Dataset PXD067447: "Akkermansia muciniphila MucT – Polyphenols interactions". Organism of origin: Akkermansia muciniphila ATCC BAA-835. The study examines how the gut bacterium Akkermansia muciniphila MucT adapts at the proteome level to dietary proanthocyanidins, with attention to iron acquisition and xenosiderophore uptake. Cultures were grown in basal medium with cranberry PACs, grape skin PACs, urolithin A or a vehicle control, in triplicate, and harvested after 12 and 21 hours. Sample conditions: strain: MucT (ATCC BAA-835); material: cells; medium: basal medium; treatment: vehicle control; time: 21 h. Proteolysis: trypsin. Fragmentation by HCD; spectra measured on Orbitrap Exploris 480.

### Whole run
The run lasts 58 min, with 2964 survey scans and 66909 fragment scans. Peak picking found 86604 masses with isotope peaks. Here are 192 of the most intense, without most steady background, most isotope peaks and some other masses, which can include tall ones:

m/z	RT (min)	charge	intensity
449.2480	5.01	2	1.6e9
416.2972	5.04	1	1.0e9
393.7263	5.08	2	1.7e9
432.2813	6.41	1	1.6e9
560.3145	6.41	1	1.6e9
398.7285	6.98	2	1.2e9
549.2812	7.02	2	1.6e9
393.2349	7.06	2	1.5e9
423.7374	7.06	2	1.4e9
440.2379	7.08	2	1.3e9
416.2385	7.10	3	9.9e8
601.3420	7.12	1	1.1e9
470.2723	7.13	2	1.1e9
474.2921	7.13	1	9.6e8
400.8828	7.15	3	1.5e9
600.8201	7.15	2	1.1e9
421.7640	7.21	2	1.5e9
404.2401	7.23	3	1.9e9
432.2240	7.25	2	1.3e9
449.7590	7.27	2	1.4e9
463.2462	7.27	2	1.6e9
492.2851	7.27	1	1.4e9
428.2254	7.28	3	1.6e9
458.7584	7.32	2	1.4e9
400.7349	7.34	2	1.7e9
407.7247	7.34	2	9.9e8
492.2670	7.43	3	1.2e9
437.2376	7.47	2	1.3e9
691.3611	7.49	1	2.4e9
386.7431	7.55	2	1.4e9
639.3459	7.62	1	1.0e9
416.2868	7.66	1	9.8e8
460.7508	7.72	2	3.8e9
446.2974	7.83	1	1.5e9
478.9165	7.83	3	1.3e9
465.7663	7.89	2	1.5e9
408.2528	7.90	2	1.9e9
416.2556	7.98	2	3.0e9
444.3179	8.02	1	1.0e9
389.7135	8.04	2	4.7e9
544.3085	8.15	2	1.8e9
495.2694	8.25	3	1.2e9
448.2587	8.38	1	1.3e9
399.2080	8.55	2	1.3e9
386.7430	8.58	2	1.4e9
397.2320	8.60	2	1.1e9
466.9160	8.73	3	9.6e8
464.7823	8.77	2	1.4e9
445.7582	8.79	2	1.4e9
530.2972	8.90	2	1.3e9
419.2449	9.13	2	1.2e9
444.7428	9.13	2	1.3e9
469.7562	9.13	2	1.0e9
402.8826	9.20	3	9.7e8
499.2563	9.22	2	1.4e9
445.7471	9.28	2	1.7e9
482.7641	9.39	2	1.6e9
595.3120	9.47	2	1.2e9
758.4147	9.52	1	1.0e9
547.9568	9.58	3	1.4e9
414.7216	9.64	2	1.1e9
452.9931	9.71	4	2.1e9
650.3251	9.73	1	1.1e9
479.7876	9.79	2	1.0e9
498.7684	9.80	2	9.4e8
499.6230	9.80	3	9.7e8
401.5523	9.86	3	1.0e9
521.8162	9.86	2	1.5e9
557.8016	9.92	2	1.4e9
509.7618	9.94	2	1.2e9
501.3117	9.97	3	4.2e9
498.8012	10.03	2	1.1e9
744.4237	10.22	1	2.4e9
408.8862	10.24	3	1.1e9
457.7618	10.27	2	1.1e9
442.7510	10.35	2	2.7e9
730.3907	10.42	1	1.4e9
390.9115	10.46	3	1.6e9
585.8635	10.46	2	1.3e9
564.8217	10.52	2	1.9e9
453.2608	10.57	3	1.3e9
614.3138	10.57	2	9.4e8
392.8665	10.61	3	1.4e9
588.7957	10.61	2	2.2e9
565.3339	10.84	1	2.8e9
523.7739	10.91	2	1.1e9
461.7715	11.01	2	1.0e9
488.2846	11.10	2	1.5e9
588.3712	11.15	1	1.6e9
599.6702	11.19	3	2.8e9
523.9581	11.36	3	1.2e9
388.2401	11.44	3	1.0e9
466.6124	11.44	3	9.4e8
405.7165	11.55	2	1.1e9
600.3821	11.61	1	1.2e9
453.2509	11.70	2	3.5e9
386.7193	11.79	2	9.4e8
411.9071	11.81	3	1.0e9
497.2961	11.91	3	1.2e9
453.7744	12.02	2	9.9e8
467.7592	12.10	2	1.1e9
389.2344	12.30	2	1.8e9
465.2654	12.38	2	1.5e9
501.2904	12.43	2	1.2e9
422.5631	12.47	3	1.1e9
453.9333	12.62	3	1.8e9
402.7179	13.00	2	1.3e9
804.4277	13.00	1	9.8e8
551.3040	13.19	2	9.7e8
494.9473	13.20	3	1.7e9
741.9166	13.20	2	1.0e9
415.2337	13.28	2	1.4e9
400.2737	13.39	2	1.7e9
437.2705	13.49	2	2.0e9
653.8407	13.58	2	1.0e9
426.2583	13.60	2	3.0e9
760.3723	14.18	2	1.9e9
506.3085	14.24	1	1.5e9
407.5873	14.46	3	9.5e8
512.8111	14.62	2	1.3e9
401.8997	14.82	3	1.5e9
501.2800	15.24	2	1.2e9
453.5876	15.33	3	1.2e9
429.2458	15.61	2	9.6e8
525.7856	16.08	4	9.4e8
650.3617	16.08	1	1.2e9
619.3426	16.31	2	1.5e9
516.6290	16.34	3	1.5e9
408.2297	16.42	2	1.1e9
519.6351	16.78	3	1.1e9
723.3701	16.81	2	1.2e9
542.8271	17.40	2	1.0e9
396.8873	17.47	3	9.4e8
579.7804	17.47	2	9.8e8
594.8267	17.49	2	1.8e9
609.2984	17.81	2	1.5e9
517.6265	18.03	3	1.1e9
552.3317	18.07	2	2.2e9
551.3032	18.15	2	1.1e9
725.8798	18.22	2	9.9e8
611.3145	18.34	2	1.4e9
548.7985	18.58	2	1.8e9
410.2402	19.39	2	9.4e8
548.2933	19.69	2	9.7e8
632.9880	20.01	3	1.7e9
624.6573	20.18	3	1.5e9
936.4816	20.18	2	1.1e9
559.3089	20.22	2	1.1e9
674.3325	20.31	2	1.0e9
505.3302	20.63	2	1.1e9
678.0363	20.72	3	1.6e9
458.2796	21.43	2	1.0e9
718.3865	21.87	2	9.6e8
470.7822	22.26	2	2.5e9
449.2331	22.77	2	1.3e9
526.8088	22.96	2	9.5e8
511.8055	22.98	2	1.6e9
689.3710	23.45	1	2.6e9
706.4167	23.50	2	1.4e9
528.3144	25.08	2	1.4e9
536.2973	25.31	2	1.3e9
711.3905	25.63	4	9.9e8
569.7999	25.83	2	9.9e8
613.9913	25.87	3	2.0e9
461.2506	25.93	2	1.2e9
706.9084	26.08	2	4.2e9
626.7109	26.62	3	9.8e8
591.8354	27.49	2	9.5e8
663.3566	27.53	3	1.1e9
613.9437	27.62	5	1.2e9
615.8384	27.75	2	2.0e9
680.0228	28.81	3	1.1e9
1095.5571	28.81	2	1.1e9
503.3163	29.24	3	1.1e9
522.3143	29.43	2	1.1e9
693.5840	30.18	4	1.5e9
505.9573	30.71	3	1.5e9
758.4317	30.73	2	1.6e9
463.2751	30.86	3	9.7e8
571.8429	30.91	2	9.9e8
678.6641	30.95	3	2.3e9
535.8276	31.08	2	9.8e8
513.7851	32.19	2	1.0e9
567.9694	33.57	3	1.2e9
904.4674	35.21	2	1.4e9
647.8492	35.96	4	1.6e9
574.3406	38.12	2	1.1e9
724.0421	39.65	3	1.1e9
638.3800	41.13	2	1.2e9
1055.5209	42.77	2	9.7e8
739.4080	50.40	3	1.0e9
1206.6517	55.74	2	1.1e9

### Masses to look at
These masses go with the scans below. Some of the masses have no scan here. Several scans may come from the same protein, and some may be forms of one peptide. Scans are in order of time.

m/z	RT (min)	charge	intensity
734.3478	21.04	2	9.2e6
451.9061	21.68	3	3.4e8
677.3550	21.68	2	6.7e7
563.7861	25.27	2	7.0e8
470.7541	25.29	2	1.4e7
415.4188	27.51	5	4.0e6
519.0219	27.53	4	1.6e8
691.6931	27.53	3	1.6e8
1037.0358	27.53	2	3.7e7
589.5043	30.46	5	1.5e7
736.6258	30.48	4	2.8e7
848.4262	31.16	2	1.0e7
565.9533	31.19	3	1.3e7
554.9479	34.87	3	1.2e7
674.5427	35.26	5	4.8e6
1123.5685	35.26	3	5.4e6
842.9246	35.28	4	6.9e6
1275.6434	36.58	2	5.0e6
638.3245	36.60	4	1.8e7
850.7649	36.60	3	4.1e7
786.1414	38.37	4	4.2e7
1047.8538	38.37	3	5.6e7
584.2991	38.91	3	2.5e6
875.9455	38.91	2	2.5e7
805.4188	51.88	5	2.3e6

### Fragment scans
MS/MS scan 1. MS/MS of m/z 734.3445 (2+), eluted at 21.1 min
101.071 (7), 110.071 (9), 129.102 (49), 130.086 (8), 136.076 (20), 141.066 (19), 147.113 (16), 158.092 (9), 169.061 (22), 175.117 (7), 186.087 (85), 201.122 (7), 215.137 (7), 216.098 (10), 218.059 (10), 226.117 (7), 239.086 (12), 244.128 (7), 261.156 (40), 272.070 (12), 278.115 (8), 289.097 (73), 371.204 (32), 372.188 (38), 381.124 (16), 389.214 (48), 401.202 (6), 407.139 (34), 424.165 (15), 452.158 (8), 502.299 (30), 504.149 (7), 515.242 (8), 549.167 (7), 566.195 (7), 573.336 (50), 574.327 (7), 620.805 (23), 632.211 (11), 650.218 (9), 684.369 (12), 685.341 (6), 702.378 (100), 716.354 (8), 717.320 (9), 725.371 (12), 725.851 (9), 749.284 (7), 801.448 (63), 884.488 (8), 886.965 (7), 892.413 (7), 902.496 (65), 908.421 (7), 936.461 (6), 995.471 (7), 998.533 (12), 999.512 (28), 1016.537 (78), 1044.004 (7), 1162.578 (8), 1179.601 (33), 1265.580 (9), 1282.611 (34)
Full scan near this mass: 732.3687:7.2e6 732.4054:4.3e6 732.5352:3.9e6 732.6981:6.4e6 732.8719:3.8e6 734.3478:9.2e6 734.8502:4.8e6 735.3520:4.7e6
Candidate: ANCYNTVEAIQNK
How sure: strong
Annotated peaks: {"y6": 702.378, "b2": 186.087, "y9": 1016.537, "b3": 289.097, "y8": 902.496, "y7": 801.448, "y5": 573.336, "y1-H2O": 129.102, "y3": 389.214, "y2": 261.156, "y3-NH3": 372.188, "y11": 1282.611, "y10": 1179.601, "y3-H2O": 371.204, "y4": 502.299, "y9-NH3": 999.512, "b2-NH3": 169.061, "immonium Y": 136.076, "y1": 147.113, "int(NCY)": 381.124, "a4": 424.165, "y9-H2O": 998.533, "b3-NH3": 272.070, "y6-H2O": 684.369, "int(NT)": 216.098, "int(NC)": 218.059, "b6-NH3": 650.218, "a2": 158.092, "y11-NH3": 1265.580, "y10-NH3": 1162.578, "y8-H2O": 884.488, "int(YN)": 278.115, "y1-NH3": 130.086, "b4": 452.158, "int(TV)": 201.122, "y2-NH3": 244.128, "immonium Q": 101.071, "int(TVEA)": 401.202}

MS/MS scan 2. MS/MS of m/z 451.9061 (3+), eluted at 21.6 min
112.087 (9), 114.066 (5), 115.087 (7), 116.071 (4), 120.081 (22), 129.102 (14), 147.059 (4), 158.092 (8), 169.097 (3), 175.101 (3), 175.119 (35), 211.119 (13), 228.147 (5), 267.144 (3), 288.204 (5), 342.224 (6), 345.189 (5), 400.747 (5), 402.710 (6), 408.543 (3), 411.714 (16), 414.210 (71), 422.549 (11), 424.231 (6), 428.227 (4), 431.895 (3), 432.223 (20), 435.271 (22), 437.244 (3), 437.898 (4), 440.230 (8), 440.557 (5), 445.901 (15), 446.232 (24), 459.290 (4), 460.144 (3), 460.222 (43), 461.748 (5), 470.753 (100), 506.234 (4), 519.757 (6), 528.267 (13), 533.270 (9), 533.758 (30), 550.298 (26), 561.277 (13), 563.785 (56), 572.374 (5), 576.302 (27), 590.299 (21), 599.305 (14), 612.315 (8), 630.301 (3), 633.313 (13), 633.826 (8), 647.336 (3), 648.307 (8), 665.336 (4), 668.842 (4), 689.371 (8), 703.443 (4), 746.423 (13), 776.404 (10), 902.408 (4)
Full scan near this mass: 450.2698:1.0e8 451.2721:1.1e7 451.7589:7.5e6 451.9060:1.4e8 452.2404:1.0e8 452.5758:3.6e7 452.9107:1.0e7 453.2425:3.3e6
Candidate: ARADFSRDFLR
How sure: very strong
Annotated peaks: {"y7²⁺": 470.753, "b4": 414.210, "y9²⁺": 563.785, "b8²⁺": 460.222, "y1": 175.119, "b9²⁺": 533.758, "y4": 550.298, "parent-NH3³⁺": 446.232, "immonium F": 120.081, "y3": 435.271, "b10²⁺": 590.299, "parent-H2O³⁺": 445.901, "b2-NH3": 211.119, "b5": 561.277, "y8²⁺": 528.267, "y6-NH3": 776.404, "immonium R-NH3": 112.087, "y4-NH3": 533.270, "y1-NH3": 158.092, "b6": 648.307, "y5-NH3": 689.371, "b7²⁺": 402.710, "y8-NH3²⁺": 519.757, "y2": 288.204, "y7-H2O²⁺": 461.748, "y5-NH3²⁺": 345.189, "b2": 228.147, "b8-NH3": 902.408, "int(DFSR)": 506.234, "y10³⁺": 428.227, "b6-H2O": 630.301}

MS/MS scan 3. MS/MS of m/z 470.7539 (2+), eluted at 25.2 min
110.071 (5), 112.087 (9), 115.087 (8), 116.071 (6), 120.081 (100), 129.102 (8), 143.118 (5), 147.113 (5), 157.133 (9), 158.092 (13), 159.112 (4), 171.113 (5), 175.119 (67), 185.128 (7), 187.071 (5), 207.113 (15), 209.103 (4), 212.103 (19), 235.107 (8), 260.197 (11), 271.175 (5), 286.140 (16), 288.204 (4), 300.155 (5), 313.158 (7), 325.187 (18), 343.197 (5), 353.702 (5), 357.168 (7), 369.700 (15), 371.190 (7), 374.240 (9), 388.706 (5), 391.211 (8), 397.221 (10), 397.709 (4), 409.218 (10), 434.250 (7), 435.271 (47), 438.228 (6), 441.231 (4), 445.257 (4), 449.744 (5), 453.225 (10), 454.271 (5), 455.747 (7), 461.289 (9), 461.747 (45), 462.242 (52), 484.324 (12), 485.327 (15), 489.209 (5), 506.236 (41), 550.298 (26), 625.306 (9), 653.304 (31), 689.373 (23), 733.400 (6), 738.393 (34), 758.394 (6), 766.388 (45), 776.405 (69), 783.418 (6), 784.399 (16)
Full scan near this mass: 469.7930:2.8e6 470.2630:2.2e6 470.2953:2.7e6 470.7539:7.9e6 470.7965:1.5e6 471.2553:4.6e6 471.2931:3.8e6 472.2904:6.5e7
Compared with scan 2, the neutral mass is about 413.20 Da lighter. Recurring here: scan 2's y1, y2, y3 and y4. Shifted by that mass: that scan's b6 to 235.107 (b2 here).
Candidate: FSRDFLR
How sure: very strong
Annotated peaks: {"immonium F": 120.081, "y6-NH3": 776.405, "y1": 175.119, "parent-NH3²⁺": 462.242, "y3": 435.271, "b6": 766.388, "parent-H2O²⁺": 461.747, "b4": 506.236, "a6": 738.393, "b5": 653.304, "y4": 550.298, "y5-NH3": 689.373, "a2": 207.113, "y1-NH3": 158.092, "y6²⁺": 397.221, "a5": 625.306, "immonium R-NH3": 112.087, "b3": 391.211, "b2": 235.107, "b4-NH3": 489.209, "y2-NH3": 271.175, "y5²⁺": 353.702, "y6-NH3²⁺": 388.706, "y2": 288.204}

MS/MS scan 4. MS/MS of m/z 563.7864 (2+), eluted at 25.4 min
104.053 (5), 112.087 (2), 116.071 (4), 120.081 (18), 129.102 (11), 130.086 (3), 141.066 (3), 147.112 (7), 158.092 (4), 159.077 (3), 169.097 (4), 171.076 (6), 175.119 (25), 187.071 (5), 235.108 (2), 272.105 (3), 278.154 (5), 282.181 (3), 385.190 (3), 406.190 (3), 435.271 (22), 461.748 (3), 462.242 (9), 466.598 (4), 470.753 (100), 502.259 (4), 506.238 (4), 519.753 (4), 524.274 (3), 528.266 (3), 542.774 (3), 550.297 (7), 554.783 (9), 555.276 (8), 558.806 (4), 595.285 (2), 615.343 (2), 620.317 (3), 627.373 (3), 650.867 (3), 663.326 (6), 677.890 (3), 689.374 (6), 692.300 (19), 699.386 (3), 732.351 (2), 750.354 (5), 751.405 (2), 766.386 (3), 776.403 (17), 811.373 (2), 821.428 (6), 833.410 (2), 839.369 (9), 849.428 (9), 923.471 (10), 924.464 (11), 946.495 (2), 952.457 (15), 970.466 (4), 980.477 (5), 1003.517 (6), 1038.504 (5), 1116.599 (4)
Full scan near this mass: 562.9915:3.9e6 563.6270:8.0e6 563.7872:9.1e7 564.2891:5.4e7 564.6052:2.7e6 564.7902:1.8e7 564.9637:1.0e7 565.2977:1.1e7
Compared with scan 3, the neutral mass is about 186.06 Da heavier. The two peak together, so the shorter may have broken off the longer in the ion source. Shared peaks include that scan's y1, y3 and y4. Moved by the same mass: scan 3's b4 to 692.300 (b6 here), b5 to 839.369 (b7 here), b6 to 952.457 (b8 here).
Candidate: ADFSRDFLR
How sure: very strong
Annotated peaks: {"y7²⁺": 470.753, "y1": 175.119, "y3": 435.271, "b6": 692.300, "immonium F": 120.081, "y6-NH3": 776.403, "b8": 952.457, "y7-NH3": 923.471, "y7-NH3²⁺": 462.242, "b7": 839.369, "parent-H2O²⁺": 554.783, "parent-NH3²⁺": 555.276, "y4": 550.297, "y5-NH3": 689.374, "y8-NH3": 1038.504, "b2": 187.071, "y1-NH3": 158.092, "y8-NH3²⁺": 519.753, "int(DFSR)": 506.238, "y7-H2O²⁺": 461.748, "y8²⁺": 528.266, "a2": 159.077, "int(FS)": 235.108, "immonium R-NH3": 112.087, "a7": 811.373}
Probably co-isolated: STCPALIGLDGARSEAK (3+, m/z 563.63): y1 147.112, y8 833.410, y9 946.495, y10 1003.517, y11 1116.599

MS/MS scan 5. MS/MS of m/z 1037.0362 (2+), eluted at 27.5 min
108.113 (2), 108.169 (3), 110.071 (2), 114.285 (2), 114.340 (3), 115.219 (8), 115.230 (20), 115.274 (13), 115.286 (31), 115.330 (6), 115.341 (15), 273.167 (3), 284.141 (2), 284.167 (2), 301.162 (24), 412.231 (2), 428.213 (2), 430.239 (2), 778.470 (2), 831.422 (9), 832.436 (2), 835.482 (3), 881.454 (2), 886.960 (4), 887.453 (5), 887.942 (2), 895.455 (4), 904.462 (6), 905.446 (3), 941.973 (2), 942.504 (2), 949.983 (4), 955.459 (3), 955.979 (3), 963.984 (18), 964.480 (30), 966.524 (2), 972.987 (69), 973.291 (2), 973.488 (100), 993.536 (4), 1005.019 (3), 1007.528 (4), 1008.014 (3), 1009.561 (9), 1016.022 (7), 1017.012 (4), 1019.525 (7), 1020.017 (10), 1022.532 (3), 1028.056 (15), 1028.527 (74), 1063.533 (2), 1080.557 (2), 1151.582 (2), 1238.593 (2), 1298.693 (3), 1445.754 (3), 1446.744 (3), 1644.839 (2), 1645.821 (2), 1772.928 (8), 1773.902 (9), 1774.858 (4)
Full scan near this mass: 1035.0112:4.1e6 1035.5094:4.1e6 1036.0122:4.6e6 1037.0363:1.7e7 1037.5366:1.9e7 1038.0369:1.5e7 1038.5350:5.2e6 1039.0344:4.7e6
Candidate: GSRPMVFFANMGPLRQHK
How sure: very strong
Annotated peaks: {"parent-NH3²⁺": 1028.527, "b17²⁺ isotope": 964.480, "b3": 301.162, "b17²⁺": 963.984, "b15²⁺": 831.422, "y15": 1772.928, "b8-H2O": 904.462, "b16²⁺": 895.455, "y15²⁺": 886.960, "y7": 835.482, "a3": 273.167, "y12": 1445.754, "b17-NH3²⁺": 955.459, "b8-NH3": 905.446, "y11": 1298.693, "b11": 1238.593, "immonium H": 110.071, "y2": 284.167, "b15-NH3": 1644.839, "y9": 1080.557, "y8": 966.524, "y9-NH3": 1063.533, "y3": 412.231, "y6": 778.470}

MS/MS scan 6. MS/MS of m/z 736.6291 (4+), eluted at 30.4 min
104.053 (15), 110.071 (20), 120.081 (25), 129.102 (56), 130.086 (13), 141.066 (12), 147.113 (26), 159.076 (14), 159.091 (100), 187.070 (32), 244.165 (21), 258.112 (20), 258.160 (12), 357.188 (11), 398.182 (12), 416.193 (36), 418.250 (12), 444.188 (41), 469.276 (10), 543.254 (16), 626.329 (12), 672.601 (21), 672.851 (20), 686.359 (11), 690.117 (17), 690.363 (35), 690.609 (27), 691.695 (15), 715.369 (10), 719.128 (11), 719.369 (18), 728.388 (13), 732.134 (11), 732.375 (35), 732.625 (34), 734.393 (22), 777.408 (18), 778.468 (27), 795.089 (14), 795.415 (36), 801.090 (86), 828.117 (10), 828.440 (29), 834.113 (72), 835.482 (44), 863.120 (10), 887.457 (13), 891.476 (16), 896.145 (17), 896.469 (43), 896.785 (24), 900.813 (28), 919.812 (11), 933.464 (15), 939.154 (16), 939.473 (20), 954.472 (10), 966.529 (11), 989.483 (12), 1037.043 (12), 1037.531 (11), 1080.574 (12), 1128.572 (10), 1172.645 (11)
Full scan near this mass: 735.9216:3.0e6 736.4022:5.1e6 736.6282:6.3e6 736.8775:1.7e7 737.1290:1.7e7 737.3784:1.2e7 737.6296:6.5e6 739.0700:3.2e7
Relative to scan 5, the neutral mass is about 870.43 Da heavier. Recurring here: scan 5's y6, y7, y8 and y9.
Candidate: ADAWVAEKGSRPMVFFANMGPLRQHK
How sure: very strong
Annotated peaks: {"immonium W": 159.091, "y21³⁺": 801.090, "y22³⁺": 834.113, "y1-H2O": 129.102, "y7": 835.482, "b4": 444.188, "a4": 416.193, "y24⁴⁺ isotope": 690.363, "parent-NH3⁴⁺": 732.375, "parent-NH3⁴⁺ isotope": 732.625, "b2": 187.070, "y6": 778.468, "y24⁴⁺ 2nd isotope": 690.609, "y1": 147.113, "immonium F": 120.081, "y19³⁺": 734.393, "b3": 258.112, "immonium H": 110.071, "y20³⁺": 777.408, "y24⁴⁺": 690.117, "y23³⁺": 896.145, "b5": 543.254, "immonium M": 104.053, "y18³⁺": 691.695, "a2": 159.076, "b24³⁺": 887.457, "y1-NH3": 130.086, "y9": 1080.574, "y18²⁺": 1037.043, "b18²⁺": 989.483, "y7²⁺": 418.250, "y8": 966.529, "y24³⁺": 919.812, "parent-H2O⁴⁺": 732.134}

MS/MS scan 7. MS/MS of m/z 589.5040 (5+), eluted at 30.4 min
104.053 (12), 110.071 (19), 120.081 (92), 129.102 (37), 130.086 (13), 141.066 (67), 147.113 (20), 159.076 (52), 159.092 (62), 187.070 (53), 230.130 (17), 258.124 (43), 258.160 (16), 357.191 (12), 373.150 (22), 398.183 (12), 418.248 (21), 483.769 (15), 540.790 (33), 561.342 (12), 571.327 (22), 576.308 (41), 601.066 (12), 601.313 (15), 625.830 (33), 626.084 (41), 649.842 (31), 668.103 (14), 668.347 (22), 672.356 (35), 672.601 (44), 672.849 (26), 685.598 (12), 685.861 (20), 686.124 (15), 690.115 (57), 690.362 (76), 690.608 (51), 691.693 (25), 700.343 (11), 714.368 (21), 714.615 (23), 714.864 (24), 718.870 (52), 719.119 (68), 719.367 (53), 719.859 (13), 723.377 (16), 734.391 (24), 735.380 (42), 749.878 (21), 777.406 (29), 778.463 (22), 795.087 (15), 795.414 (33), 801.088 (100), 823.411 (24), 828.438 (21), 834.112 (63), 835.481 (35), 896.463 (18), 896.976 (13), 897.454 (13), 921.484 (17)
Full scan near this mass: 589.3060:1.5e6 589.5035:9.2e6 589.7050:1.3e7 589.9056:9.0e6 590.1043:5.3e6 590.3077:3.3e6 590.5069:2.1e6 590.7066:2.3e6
The same neutral mass as scan 6, at another charge and at about the same time. Recurring here: that scan's y1, y6, y7²⁺, y18³⁺, y19³⁺, y20³⁺, y21³⁺ and y22³⁺.
Candidate: ADAWVAEKGSRPMVFFANMGPLRQHK
How sure: very strong
Annotated peaks: {"y21³⁺": 801.088, "immonium F": 120.081, "y22³⁺": 834.112, "immonium W": 159.092, "b2": 187.070, "a2": 159.076, "int(AW)": 258.124, "y10²⁺": 576.308, "y1-H2O": 129.102, "y9²⁺": 540.790, "y11²⁺": 649.842, "y20³⁺": 777.406, "y18³⁺": 691.693, "b15²⁺": 823.411, "y19³⁺": 734.391, "y12-NH3²⁺": 714.864, "int(DAW)": 373.150, "y6": 778.463, "b14²⁺": 749.878, "y7²⁺": 418.248, "y1": 147.113, "immonium H": 110.071, "int(AW-CO)": 230.130, "y12²⁺": 723.377, "y8²⁺": 483.769, "y1-NH3": 130.086, "immonium M": 104.053, "int(AWV)": 357.191, "b13²⁺": 700.343}

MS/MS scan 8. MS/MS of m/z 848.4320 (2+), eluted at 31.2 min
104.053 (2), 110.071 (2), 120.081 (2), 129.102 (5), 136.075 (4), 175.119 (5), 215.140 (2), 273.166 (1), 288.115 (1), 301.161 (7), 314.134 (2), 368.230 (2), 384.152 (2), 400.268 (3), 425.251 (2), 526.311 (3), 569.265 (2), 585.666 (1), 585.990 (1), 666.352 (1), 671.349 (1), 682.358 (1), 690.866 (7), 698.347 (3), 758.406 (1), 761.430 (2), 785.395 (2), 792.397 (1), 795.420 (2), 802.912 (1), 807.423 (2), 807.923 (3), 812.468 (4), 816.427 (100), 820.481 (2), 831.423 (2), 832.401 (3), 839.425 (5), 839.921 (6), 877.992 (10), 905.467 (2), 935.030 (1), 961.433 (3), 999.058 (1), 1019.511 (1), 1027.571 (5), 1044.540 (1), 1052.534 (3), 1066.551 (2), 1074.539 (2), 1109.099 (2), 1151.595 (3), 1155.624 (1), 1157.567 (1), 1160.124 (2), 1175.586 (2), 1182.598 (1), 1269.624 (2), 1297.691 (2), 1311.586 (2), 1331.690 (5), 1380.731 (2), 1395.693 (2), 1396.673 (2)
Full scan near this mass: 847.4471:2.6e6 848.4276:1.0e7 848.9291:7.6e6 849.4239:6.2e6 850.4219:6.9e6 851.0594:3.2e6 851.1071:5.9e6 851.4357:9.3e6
Against scan 5, this peptide measures about 377.21 Da lighter. The peaks in common include that scan's b3. Moved by the same mass, divided by the ion's charge: scan 5's y15 to 1395.693 (y12 here), y15²⁺ to 698.347 (y12²⁺ here).
Candidate: GSRPM[+15.9949]VFFANMGPLR
How sure: very strong
Annotated peaks: {"parent-CH4SO²⁺": 816.427, "b3": 301.161, "parent-NH3²⁺": 839.921, "y1": 175.119, "y12-CH4SO": 1331.690, "parent-H2O²⁺": 839.425, "y12²⁺": 698.347, "y9": 1052.534, "y10": 1151.595, "y8": 905.467, "y12": 1395.693, "y3-NH3": 368.230, "immonium M": 104.053, "y4-NH3": 425.251, "immonium F": 120.081, "b12": 1311.586, "y12-CH4SO²⁺": 666.352, "y7": 758.406, "a3": 273.166}

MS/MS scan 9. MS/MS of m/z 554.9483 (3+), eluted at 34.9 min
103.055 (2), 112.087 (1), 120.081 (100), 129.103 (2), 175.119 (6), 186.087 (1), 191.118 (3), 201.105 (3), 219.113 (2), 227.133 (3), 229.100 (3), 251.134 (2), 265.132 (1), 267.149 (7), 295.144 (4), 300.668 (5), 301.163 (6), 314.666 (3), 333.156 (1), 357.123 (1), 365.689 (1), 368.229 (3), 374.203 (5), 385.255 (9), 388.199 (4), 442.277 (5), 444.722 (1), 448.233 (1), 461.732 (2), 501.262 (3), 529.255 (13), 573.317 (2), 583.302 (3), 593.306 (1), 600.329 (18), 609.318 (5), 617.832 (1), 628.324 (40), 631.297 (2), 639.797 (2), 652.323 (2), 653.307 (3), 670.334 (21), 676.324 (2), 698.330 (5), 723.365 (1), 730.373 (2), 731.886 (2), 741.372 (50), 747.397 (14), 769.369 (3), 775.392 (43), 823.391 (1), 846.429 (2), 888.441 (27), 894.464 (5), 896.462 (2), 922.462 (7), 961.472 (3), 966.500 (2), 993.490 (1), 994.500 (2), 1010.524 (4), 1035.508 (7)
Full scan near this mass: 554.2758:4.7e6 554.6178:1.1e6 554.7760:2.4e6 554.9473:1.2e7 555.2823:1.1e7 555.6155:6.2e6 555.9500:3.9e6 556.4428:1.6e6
Against scan 5, this peptide measures about 410.23 Da lighter. The peaks in common include that scan's b3. Moved by the same mass: scan 5's y9 to 670.334 (y6 here), y11 to 888.441 (y8 here), y12 to 1035.508 (y9 here).
Candidate: GSRPMVFFAN[-17.0265]MGPLR
How sure: strong
Annotated peaks: {"immonium F": 120.081, "y7": 741.372, "b7": 775.392, "b6": 628.324, "y8": 888.441, "y6": 670.334, "a6": 600.329, "a7": 747.397, "b5": 529.255, "y3": 385.255, "b8": 922.462, "int(FF-CO)": 267.149, "y9": 1035.508, "y1": 175.119, "b3": 301.163, "y4": 442.277, "a8": 894.464, "b7²⁺": 388.199, "int(FF)": 295.144, "int(FA-CO)": 191.118, "y3-NH3": 368.229, "a5": 501.262, "y6-NH3": 653.307, "int(PM)": 229.100, "b6²⁺": 314.666, "int(PM-CO)": 201.105, "int(FA)": 219.113, "y5": 573.317, "b12²⁺": 639.797, "b8²⁺": 461.732, "int(AN[-17.0265]MG)": 357.123, "immonium R-NH3": 112.087, "y8²⁺": 444.722, "b9": 993.490, "b5²⁺": 265.132}

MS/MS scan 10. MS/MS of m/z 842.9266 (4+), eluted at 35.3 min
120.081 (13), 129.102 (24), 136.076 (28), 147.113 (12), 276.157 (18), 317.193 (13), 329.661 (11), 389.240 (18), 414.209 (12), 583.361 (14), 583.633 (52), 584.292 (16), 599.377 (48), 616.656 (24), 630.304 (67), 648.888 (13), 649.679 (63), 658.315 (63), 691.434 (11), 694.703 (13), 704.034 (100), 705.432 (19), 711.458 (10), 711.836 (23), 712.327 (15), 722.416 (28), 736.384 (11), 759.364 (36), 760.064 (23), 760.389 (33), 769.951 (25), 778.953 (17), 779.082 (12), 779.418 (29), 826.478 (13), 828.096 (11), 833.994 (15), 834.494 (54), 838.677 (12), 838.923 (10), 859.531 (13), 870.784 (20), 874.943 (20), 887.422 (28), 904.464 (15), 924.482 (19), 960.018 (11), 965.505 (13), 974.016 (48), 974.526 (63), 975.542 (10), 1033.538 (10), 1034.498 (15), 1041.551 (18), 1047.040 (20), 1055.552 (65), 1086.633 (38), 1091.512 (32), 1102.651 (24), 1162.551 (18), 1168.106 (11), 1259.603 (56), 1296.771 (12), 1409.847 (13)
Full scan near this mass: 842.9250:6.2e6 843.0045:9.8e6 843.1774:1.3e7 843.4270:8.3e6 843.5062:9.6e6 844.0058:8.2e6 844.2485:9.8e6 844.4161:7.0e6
Candidate: ARADFSRDFLRAGGLDVVYPAGFQTPEDAAR
How sure: strong
Annotated peaks: {"b19³⁺": 704.034, "y12²⁺": 630.304, "b19²⁺": 1055.552, "y6": 658.315, "b18³⁺": 649.679, "y12": 1259.603, "b16³⁺": 583.633, "b18²⁺": 974.016, "y7": 759.364, "y10": 1091.512, "immonium Y": 136.076, "y8": 887.422, "b17³⁺": 616.656, "y13²⁺": 711.836, "b21³⁺": 760.064, "b24³⁺": 870.784, "b19-NH3²⁺": 1047.040, "b16²⁺": 874.943, "b17²⁺": 924.482, "y11": 1162.551, "y9": 1034.498, "b25³⁺": 904.464, "y3": 317.193, "b18-NH3²⁺": 965.505, "immonium F": 120.081, "b4": 414.209, "parent-NH3⁴⁺": 838.677, "y6²⁺": 329.661, "b20³⁺": 736.384, "b22²⁺": 1168.106, "b23³⁺": 828.096, "parent-NH3⁴⁺ isotope": 838.923}
Probably co-isolated: KINNLKDFLPLLEK (2+, m/z 843.00): y1 147.113, y2 276.157, y3 389.240, b5 583.361, y5 599.377, b7 826.478, y7 859.531, b9 1086.633, y9 1102.651, b11 1296.771, b12 1409.847

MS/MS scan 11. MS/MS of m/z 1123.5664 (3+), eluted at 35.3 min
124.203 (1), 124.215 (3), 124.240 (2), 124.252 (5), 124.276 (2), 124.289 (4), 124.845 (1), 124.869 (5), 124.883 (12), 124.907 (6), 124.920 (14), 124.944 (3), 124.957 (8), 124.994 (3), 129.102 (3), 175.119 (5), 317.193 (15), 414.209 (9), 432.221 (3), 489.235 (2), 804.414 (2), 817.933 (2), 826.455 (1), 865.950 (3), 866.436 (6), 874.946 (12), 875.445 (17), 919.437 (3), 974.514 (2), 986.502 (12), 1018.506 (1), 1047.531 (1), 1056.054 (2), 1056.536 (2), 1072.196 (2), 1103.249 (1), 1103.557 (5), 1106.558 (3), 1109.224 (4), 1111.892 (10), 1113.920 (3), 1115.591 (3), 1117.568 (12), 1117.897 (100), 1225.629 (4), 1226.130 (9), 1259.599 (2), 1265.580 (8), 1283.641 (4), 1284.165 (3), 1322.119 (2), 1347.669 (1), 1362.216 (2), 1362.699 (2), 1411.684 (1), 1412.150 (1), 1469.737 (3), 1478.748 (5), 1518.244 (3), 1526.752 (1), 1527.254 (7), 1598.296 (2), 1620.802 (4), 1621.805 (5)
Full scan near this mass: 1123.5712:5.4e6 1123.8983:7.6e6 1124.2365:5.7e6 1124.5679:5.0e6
The same neutral mass as scan 10, at another charge and at about the same time. Recurring here: scan 10's b4, b16²⁺, y3 and y12.
Candidate: ARADFSRDFLRAGGLDVVYPAGFQTPEDAAR
How sure: strong
Annotated peaks: {"parent-NH3³⁺": 1117.897, "b16²⁺ isotope": 875.445, "y3": 317.193, "b16²⁺": 874.946, "parent-H2O³⁺": 1117.568, "y23²⁺ isotope": 1226.130, "b4": 414.209, "y28-NH3²⁺": 1527.254, "b16-NH3²⁺": 866.436, "y1": 175.119, "y15 isotope": 1621.805, "y23²⁺": 1225.629, "y15": 1620.802, "b8": 919.437, "y27-NH3²⁺": 1469.737, "b28-NH3²⁺": 1518.244, "b16-H2O²⁺": 865.950, "y4": 432.221, "y12": 1259.599, "b7": 804.414, "b28²⁺": 1526.752, "b25-NH3²⁺": 1347.669}

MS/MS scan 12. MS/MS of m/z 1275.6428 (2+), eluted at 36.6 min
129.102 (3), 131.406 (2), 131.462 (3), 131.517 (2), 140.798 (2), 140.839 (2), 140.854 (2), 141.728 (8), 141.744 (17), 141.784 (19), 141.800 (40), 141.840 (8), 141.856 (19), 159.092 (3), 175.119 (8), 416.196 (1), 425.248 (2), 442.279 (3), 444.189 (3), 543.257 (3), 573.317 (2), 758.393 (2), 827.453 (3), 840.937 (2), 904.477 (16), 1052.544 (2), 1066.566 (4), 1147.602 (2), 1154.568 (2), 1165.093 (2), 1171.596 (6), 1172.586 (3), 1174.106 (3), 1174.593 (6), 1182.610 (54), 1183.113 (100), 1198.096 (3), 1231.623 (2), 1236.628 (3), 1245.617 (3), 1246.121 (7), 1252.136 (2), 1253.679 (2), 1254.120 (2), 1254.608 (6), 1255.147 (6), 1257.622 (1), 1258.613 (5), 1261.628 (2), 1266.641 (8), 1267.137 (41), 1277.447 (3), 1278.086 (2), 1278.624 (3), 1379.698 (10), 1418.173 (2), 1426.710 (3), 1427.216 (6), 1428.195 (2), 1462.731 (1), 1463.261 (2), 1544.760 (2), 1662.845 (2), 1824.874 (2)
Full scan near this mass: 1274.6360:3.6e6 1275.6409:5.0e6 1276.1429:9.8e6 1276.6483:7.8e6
Against scan 6, the neutral mass is about 393.22 Da lighter. Shared peaks include that scan's b4 and b5. Moved by the same mass: that scan's y8 to 573.317 (y5 here).
Candidate: ADAWVAEKGSRPMVFFANMGPLR
How sure: strong
Annotated peaks: {"y21²⁺ isotope": 1183.113, "y21²⁺": 1182.610, "parent-NH3²⁺": 1267.137, "y16²⁺": 904.477, "y12": 1379.698, "y1": 175.119, "parent-H2O²⁺": 1266.641, "b11": 1171.596, "y21-NH3²⁺": 1174.106, "b4": 444.189, "immonium W": 159.092, "b5": 543.257, "y4": 442.279, "y9": 1052.544, "y4-NH3": 425.248, "y15-NH3": 1662.845, "y22-NH3²⁺": 1231.623, "b11-NH3": 1154.568, "y5": 573.317, "y7": 758.393, "a4": 416.196}

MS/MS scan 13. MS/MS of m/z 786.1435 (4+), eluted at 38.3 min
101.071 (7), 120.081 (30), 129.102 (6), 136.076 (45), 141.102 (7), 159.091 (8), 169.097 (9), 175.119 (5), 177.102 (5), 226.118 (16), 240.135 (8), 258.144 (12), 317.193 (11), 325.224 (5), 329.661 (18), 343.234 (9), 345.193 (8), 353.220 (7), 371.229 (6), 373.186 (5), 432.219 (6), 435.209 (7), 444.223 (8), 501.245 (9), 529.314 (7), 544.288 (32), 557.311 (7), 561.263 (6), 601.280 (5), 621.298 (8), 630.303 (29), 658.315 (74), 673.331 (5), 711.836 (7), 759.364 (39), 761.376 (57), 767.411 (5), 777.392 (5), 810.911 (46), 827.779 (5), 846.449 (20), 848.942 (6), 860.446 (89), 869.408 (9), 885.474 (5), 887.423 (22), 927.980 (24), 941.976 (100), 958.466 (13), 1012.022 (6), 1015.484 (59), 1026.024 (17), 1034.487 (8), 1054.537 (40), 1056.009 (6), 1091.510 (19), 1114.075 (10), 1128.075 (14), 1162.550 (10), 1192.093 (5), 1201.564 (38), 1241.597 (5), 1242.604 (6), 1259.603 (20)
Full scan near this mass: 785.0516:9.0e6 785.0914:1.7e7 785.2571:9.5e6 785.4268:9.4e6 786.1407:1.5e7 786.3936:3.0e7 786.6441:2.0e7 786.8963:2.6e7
Compared with scan 10, the neutral mass is about 227.13 Da lighter. Recurring here: that scan's y7, y8, y9, y10, y11, y12, y12²⁺ and y13²⁺. Moved by the same mass, divided by the ion's charge: that scan's b16²⁺ to 761.376 (b14²⁺ here), b17²⁺ to 810.911 (b15²⁺ here), b18²⁺ to 860.446 (b16²⁺ here), b19²⁺ to 941.976 (b17²⁺ here), b22²⁺ to 1054.537 (b20²⁺ here).
Candidate: ADFSRDFLRAGGLDVVYPAGFQTPEDAAR
How sure: very strong
Annotated peaks: {"b17²⁺": 941.976, "b16²⁺": 860.446, "y6": 658.315, "b14²⁺": 761.376, "b15²⁺": 810.911, "immonium Y": 136.076, "b20²⁺": 1054.537, "y7": 759.364, "immonium F": 120.081, "y12²⁺": 630.303, "y8": 887.423, "y12": 1259.603, "y10": 1091.510, "y6²⁺": 329.661, "b19²⁺": 1026.024, "int(PAG)": 226.118, "b21²⁺": 1128.075, "y3": 317.193, "y11": 1162.550, "y8-H2O": 869.408, "int(PAGFQ)": 501.245, "int(PA)": 169.097, "y12-H2O²⁺": 621.298, "y9": 1034.487, "int(PA-CO)": 141.102, "immonium Q": 101.071, "y13²⁺": 711.836, "y8-H2O²⁺": 435.209, "y12-H2O isotope": 1242.604, "y4": 432.219, "y5": 561.263, "y1": 175.119, "b22²⁺": 1192.093, "int(PAGF)": 373.186, "y12-H2O": 1241.597}

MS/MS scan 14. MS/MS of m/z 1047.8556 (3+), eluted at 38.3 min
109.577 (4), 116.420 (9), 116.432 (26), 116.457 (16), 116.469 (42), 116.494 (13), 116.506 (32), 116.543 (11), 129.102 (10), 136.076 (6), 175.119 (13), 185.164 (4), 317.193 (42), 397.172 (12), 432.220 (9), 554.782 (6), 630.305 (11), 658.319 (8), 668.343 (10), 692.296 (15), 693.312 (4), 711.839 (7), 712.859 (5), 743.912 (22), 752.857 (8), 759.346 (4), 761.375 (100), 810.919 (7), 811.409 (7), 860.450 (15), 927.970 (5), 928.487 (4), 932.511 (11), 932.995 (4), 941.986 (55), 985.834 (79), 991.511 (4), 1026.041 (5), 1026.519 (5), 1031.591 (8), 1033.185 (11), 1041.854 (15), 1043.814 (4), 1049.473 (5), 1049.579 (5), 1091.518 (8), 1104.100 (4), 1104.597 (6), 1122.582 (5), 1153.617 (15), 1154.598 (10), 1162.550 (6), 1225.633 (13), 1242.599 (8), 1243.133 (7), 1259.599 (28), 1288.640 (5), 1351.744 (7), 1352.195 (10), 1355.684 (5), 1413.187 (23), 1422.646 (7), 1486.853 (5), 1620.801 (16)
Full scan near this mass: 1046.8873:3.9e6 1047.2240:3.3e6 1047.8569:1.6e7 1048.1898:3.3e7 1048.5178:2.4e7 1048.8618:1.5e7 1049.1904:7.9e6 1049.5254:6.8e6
Same neutral mass as scan 13, at another charge and at about the same time. The peaks in common include scan 13's y3, y4, y6, y10, y11, y12, y12²⁺ and y13²⁺.
Candidate: ADFSRDFLRAGGLDVVYPAGFQTPEDAAR
How sure: strong
Annotated peaks: {"b14²⁺": 761.375, "y27³⁺": 985.834, "b17²⁺": 941.986, "y3": 317.193, "y12": 1259.599, "b26²⁺": 1413.187, "b15": 1620.801, "parent-H2O³⁺": 1041.854, "b16²⁺": 860.450, "b6": 692.296, "y23²⁺": 1225.633, "y1": 175.119, "y12²⁺": 630.305, "y25-H2O²⁺": 1352.195, "y4": 432.220, "y10": 1091.518, "y6": 658.319, "b23²⁺": 1242.599, "b14-NH3²⁺": 752.857, "y13²⁺": 711.839, "y13": 1422.646, "b15²⁺": 810.919, "immonium Y": 136.076, "b9²⁺": 554.782, "y11": 1162.550, "b19²⁺": 1026.041, "b25²⁺": 1355.684}

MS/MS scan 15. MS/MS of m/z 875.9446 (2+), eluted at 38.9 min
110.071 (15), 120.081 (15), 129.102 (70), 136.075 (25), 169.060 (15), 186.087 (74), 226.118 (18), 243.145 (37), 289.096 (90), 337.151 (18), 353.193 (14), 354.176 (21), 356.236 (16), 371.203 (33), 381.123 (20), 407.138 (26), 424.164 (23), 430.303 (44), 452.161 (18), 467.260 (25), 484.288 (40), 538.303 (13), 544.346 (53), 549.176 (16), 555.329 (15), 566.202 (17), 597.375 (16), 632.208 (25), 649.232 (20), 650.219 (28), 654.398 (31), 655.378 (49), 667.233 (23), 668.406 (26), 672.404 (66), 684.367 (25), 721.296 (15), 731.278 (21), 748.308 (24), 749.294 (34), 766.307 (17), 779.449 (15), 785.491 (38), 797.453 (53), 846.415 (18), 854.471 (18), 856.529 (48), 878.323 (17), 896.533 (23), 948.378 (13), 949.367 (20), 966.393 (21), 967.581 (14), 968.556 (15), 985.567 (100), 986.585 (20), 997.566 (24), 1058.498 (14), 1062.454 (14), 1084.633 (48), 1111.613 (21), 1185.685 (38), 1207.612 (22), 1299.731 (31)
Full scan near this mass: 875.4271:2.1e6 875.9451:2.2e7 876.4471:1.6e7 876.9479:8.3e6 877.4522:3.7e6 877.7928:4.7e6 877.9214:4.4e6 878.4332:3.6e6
Against scan 1, this peptide measures about 283.20 Da heavier. Recurring here: scan 1's b2, b3 and b4. Moved by the same mass: that scan's y1 to 430.303 (y4 here), y2 to 544.346 (y5 here), y3 to 672.404 (y6 here), y4 to 785.491 (y7 here), y5 to 856.529 (y8 here).
Candidate: ANCYNTVEAIQNKIGL
How sure: very strong
Annotated peaks: {"y9": 985.567, "b3": 289.096, "b2": 186.087, "y6": 672.404, "y5": 544.346, "y6-NH3": 655.378, "y8": 856.529, "y10": 1084.633, "y4": 430.303, "int(IQNK)": 484.288, "y7": 785.491, "y11": 1185.685, "int(NK)": 243.145, "b7-NH3": 749.294, "int(QNK)": 371.203, "y12": 1299.731, "b6-NH3": 650.219, "immonium Y": 136.075, "b7-H2O": 748.308, "a4": 424.164, "b9": 966.393, "int(NCY)": 381.123, "b9-NH3": 949.367, "b4": 452.161, "b5": 566.202, "b5-NH3": 549.176, "b2-NH3": 169.060, "b10-NH3": 1062.454}

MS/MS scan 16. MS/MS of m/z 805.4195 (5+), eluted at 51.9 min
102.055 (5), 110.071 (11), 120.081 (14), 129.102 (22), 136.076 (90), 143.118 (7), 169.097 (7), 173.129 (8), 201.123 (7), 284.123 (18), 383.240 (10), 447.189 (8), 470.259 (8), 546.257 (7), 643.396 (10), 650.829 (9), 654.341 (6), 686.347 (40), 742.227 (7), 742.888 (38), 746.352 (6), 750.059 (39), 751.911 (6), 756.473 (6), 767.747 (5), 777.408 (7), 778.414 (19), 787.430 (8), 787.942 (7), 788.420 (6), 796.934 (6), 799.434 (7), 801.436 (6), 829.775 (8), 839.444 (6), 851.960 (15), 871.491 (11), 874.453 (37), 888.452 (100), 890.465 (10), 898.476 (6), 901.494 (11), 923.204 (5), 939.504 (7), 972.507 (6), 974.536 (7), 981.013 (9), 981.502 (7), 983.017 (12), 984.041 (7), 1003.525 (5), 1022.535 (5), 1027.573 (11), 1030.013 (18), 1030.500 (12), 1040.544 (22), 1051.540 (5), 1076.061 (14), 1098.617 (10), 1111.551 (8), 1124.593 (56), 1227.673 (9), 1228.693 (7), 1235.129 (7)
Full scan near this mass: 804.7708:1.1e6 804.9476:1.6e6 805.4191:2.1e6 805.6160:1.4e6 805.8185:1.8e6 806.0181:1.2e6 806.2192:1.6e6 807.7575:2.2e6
Candidate: ALRETRPDMMVALAGYPADYVEAFKEAGVDIFIHVK
How sure: very strong
Annotated peaks: {"b16²⁺": 888.452, "immonium Y": 136.076, "y20²⁺": 1124.593, "b12²⁺": 686.347, "y20³⁺": 750.059, "b13²⁺": 742.888, "y1-H2O": 129.102, "y18²⁺": 1040.544, "b14²⁺": 778.414, "b19²⁺": 1030.013, "int(PAD)": 284.123, "y15²⁺": 851.960, "immonium F": 120.081, "y19²⁺": 1076.061, "y17²⁺": 983.017, "y7": 871.491, "y16²⁺": 901.494, "immonium H": 110.071, "y5": 643.396, "y3": 383.240, "y10": 1098.617, "b11²⁺": 650.829, "y11": 1227.673, "b20²⁺": 1111.551, "int(YPAD)": 447.189, "y14²⁺": 787.430, "b8²⁺": 470.259, "int(PADYV)": 546.257, "b8": 939.504, "int(PA)": 169.097, "y6": 756.473, "b18²⁺": 972.507, "y13²⁺": 751.911, "b29³⁺": 1051.540, "immonium E": 102.055}

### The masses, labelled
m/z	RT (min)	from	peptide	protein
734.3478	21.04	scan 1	ANCYNTVEAIQNK	Methylmalonyl-CoA mutase (B2UNS9)
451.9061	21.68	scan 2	ARADFSRDFLR	Methylmalonyl-CoA mutase (B2UNS9)
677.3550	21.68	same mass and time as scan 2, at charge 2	ARADFSRDFLR	Methylmalonyl-CoA mutase (B2UNS9)
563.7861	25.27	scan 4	ADFSRDFLR	Methylmalonyl-CoA mutase (B2UNS9)
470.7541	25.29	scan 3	FSRDFLR	Methylmalonyl-CoA mutase (B2UNS9)
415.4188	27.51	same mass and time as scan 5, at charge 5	GSRPMVFFANMGPLRQHK	Methylmalonyl-CoA mutase (B2UNS9)
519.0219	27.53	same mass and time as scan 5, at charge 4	GSRPMVFFANMGPLRQHK	Methylmalonyl-CoA mutase (B2UNS9)
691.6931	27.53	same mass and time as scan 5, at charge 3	GSRPMVFFANMGPLRQHK	Methylmalonyl-CoA mutase (B2UNS9)
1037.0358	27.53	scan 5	GSRPMVFFANMGPLRQHK	Methylmalonyl-CoA mutase (B2UNS9)
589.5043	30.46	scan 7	ADAWVAEKGSRPMVFFANMGPLRQHK	Methylmalonyl-CoA mutase (B2UNS9)
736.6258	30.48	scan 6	ADAWVAEKGSRPMVFFANMGPLRQHK	Methylmalonyl-CoA mutase (B2UNS9)
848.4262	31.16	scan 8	GSRPM[+15.9949]VFFANMGPLR	Methylmalonyl-CoA mutase (B2UNS9)
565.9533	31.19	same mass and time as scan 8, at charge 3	GSRPM[+15.9949]VFFANMGPLR	Methylmalonyl-CoA mutase (B2UNS9)
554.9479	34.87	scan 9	GSRPMVFFAN[-17.0265]MGPLR	Methylmalonyl-CoA mutase (B2UNS9)
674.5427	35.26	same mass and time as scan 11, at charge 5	ARADFSRDFLRAGGLDVVYPAGFQTPEDAAR	Methylmalonyl-CoA mutase (B2UNS9)
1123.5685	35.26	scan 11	ARADFSRDFLRAGGLDVVYPAGFQTPEDAAR	Methylmalonyl-CoA mutase (B2UNS9)
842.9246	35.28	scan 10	ARADFSRDFLRAGGLDVVYPAGFQTPEDAAR	Methylmalonyl-CoA mutase (B2UNS9)
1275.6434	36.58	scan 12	ADAWVAEKGSRPMVFFANMGPLR	Methylmalonyl-CoA mutase (B2UNS9)
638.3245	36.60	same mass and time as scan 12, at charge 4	ADAWVAEKGSRPMVFFANMGPLR	Methylmalonyl-CoA mutase (B2UNS9)
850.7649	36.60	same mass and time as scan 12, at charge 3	ADAWVAEKGSRPMVFFANMGPLR	Methylmalonyl-CoA mutase (B2UNS9)
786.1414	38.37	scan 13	ADFSRDFLRAGGLDVVYPAGFQTPEDAAR	Methylmalonyl-CoA mutase (B2UNS9)
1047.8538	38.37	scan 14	ADFSRDFLRAGGLDVVYPAGFQTPEDAAR	Methylmalonyl-CoA mutase (B2UNS9)
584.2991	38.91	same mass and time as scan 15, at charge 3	ANCYNTVEAIQNKIGL	Methylmalonyl-CoA mutase (B2UNS9)
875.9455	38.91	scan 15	ANCYNTVEAIQNKIGL	Methylmalonyl-CoA mutase (B2UNS9)
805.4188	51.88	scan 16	ALRETRPDMMVALAGYPADYVEAFKEAGVDIFIHVK	Methylmalonyl-CoA mutase (B2UNS9)

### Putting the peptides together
- Scans 1, 2, 3, 4, 5, 6, 7, 8, 9, 10, 11, 12, 13, 14, 15 and 16: 12 peptides of Methylmalonyl-CoA mutase (Amuc_1984, B2UNS9). These scans cover residues 548-604 and 633-684 of its 684 residues.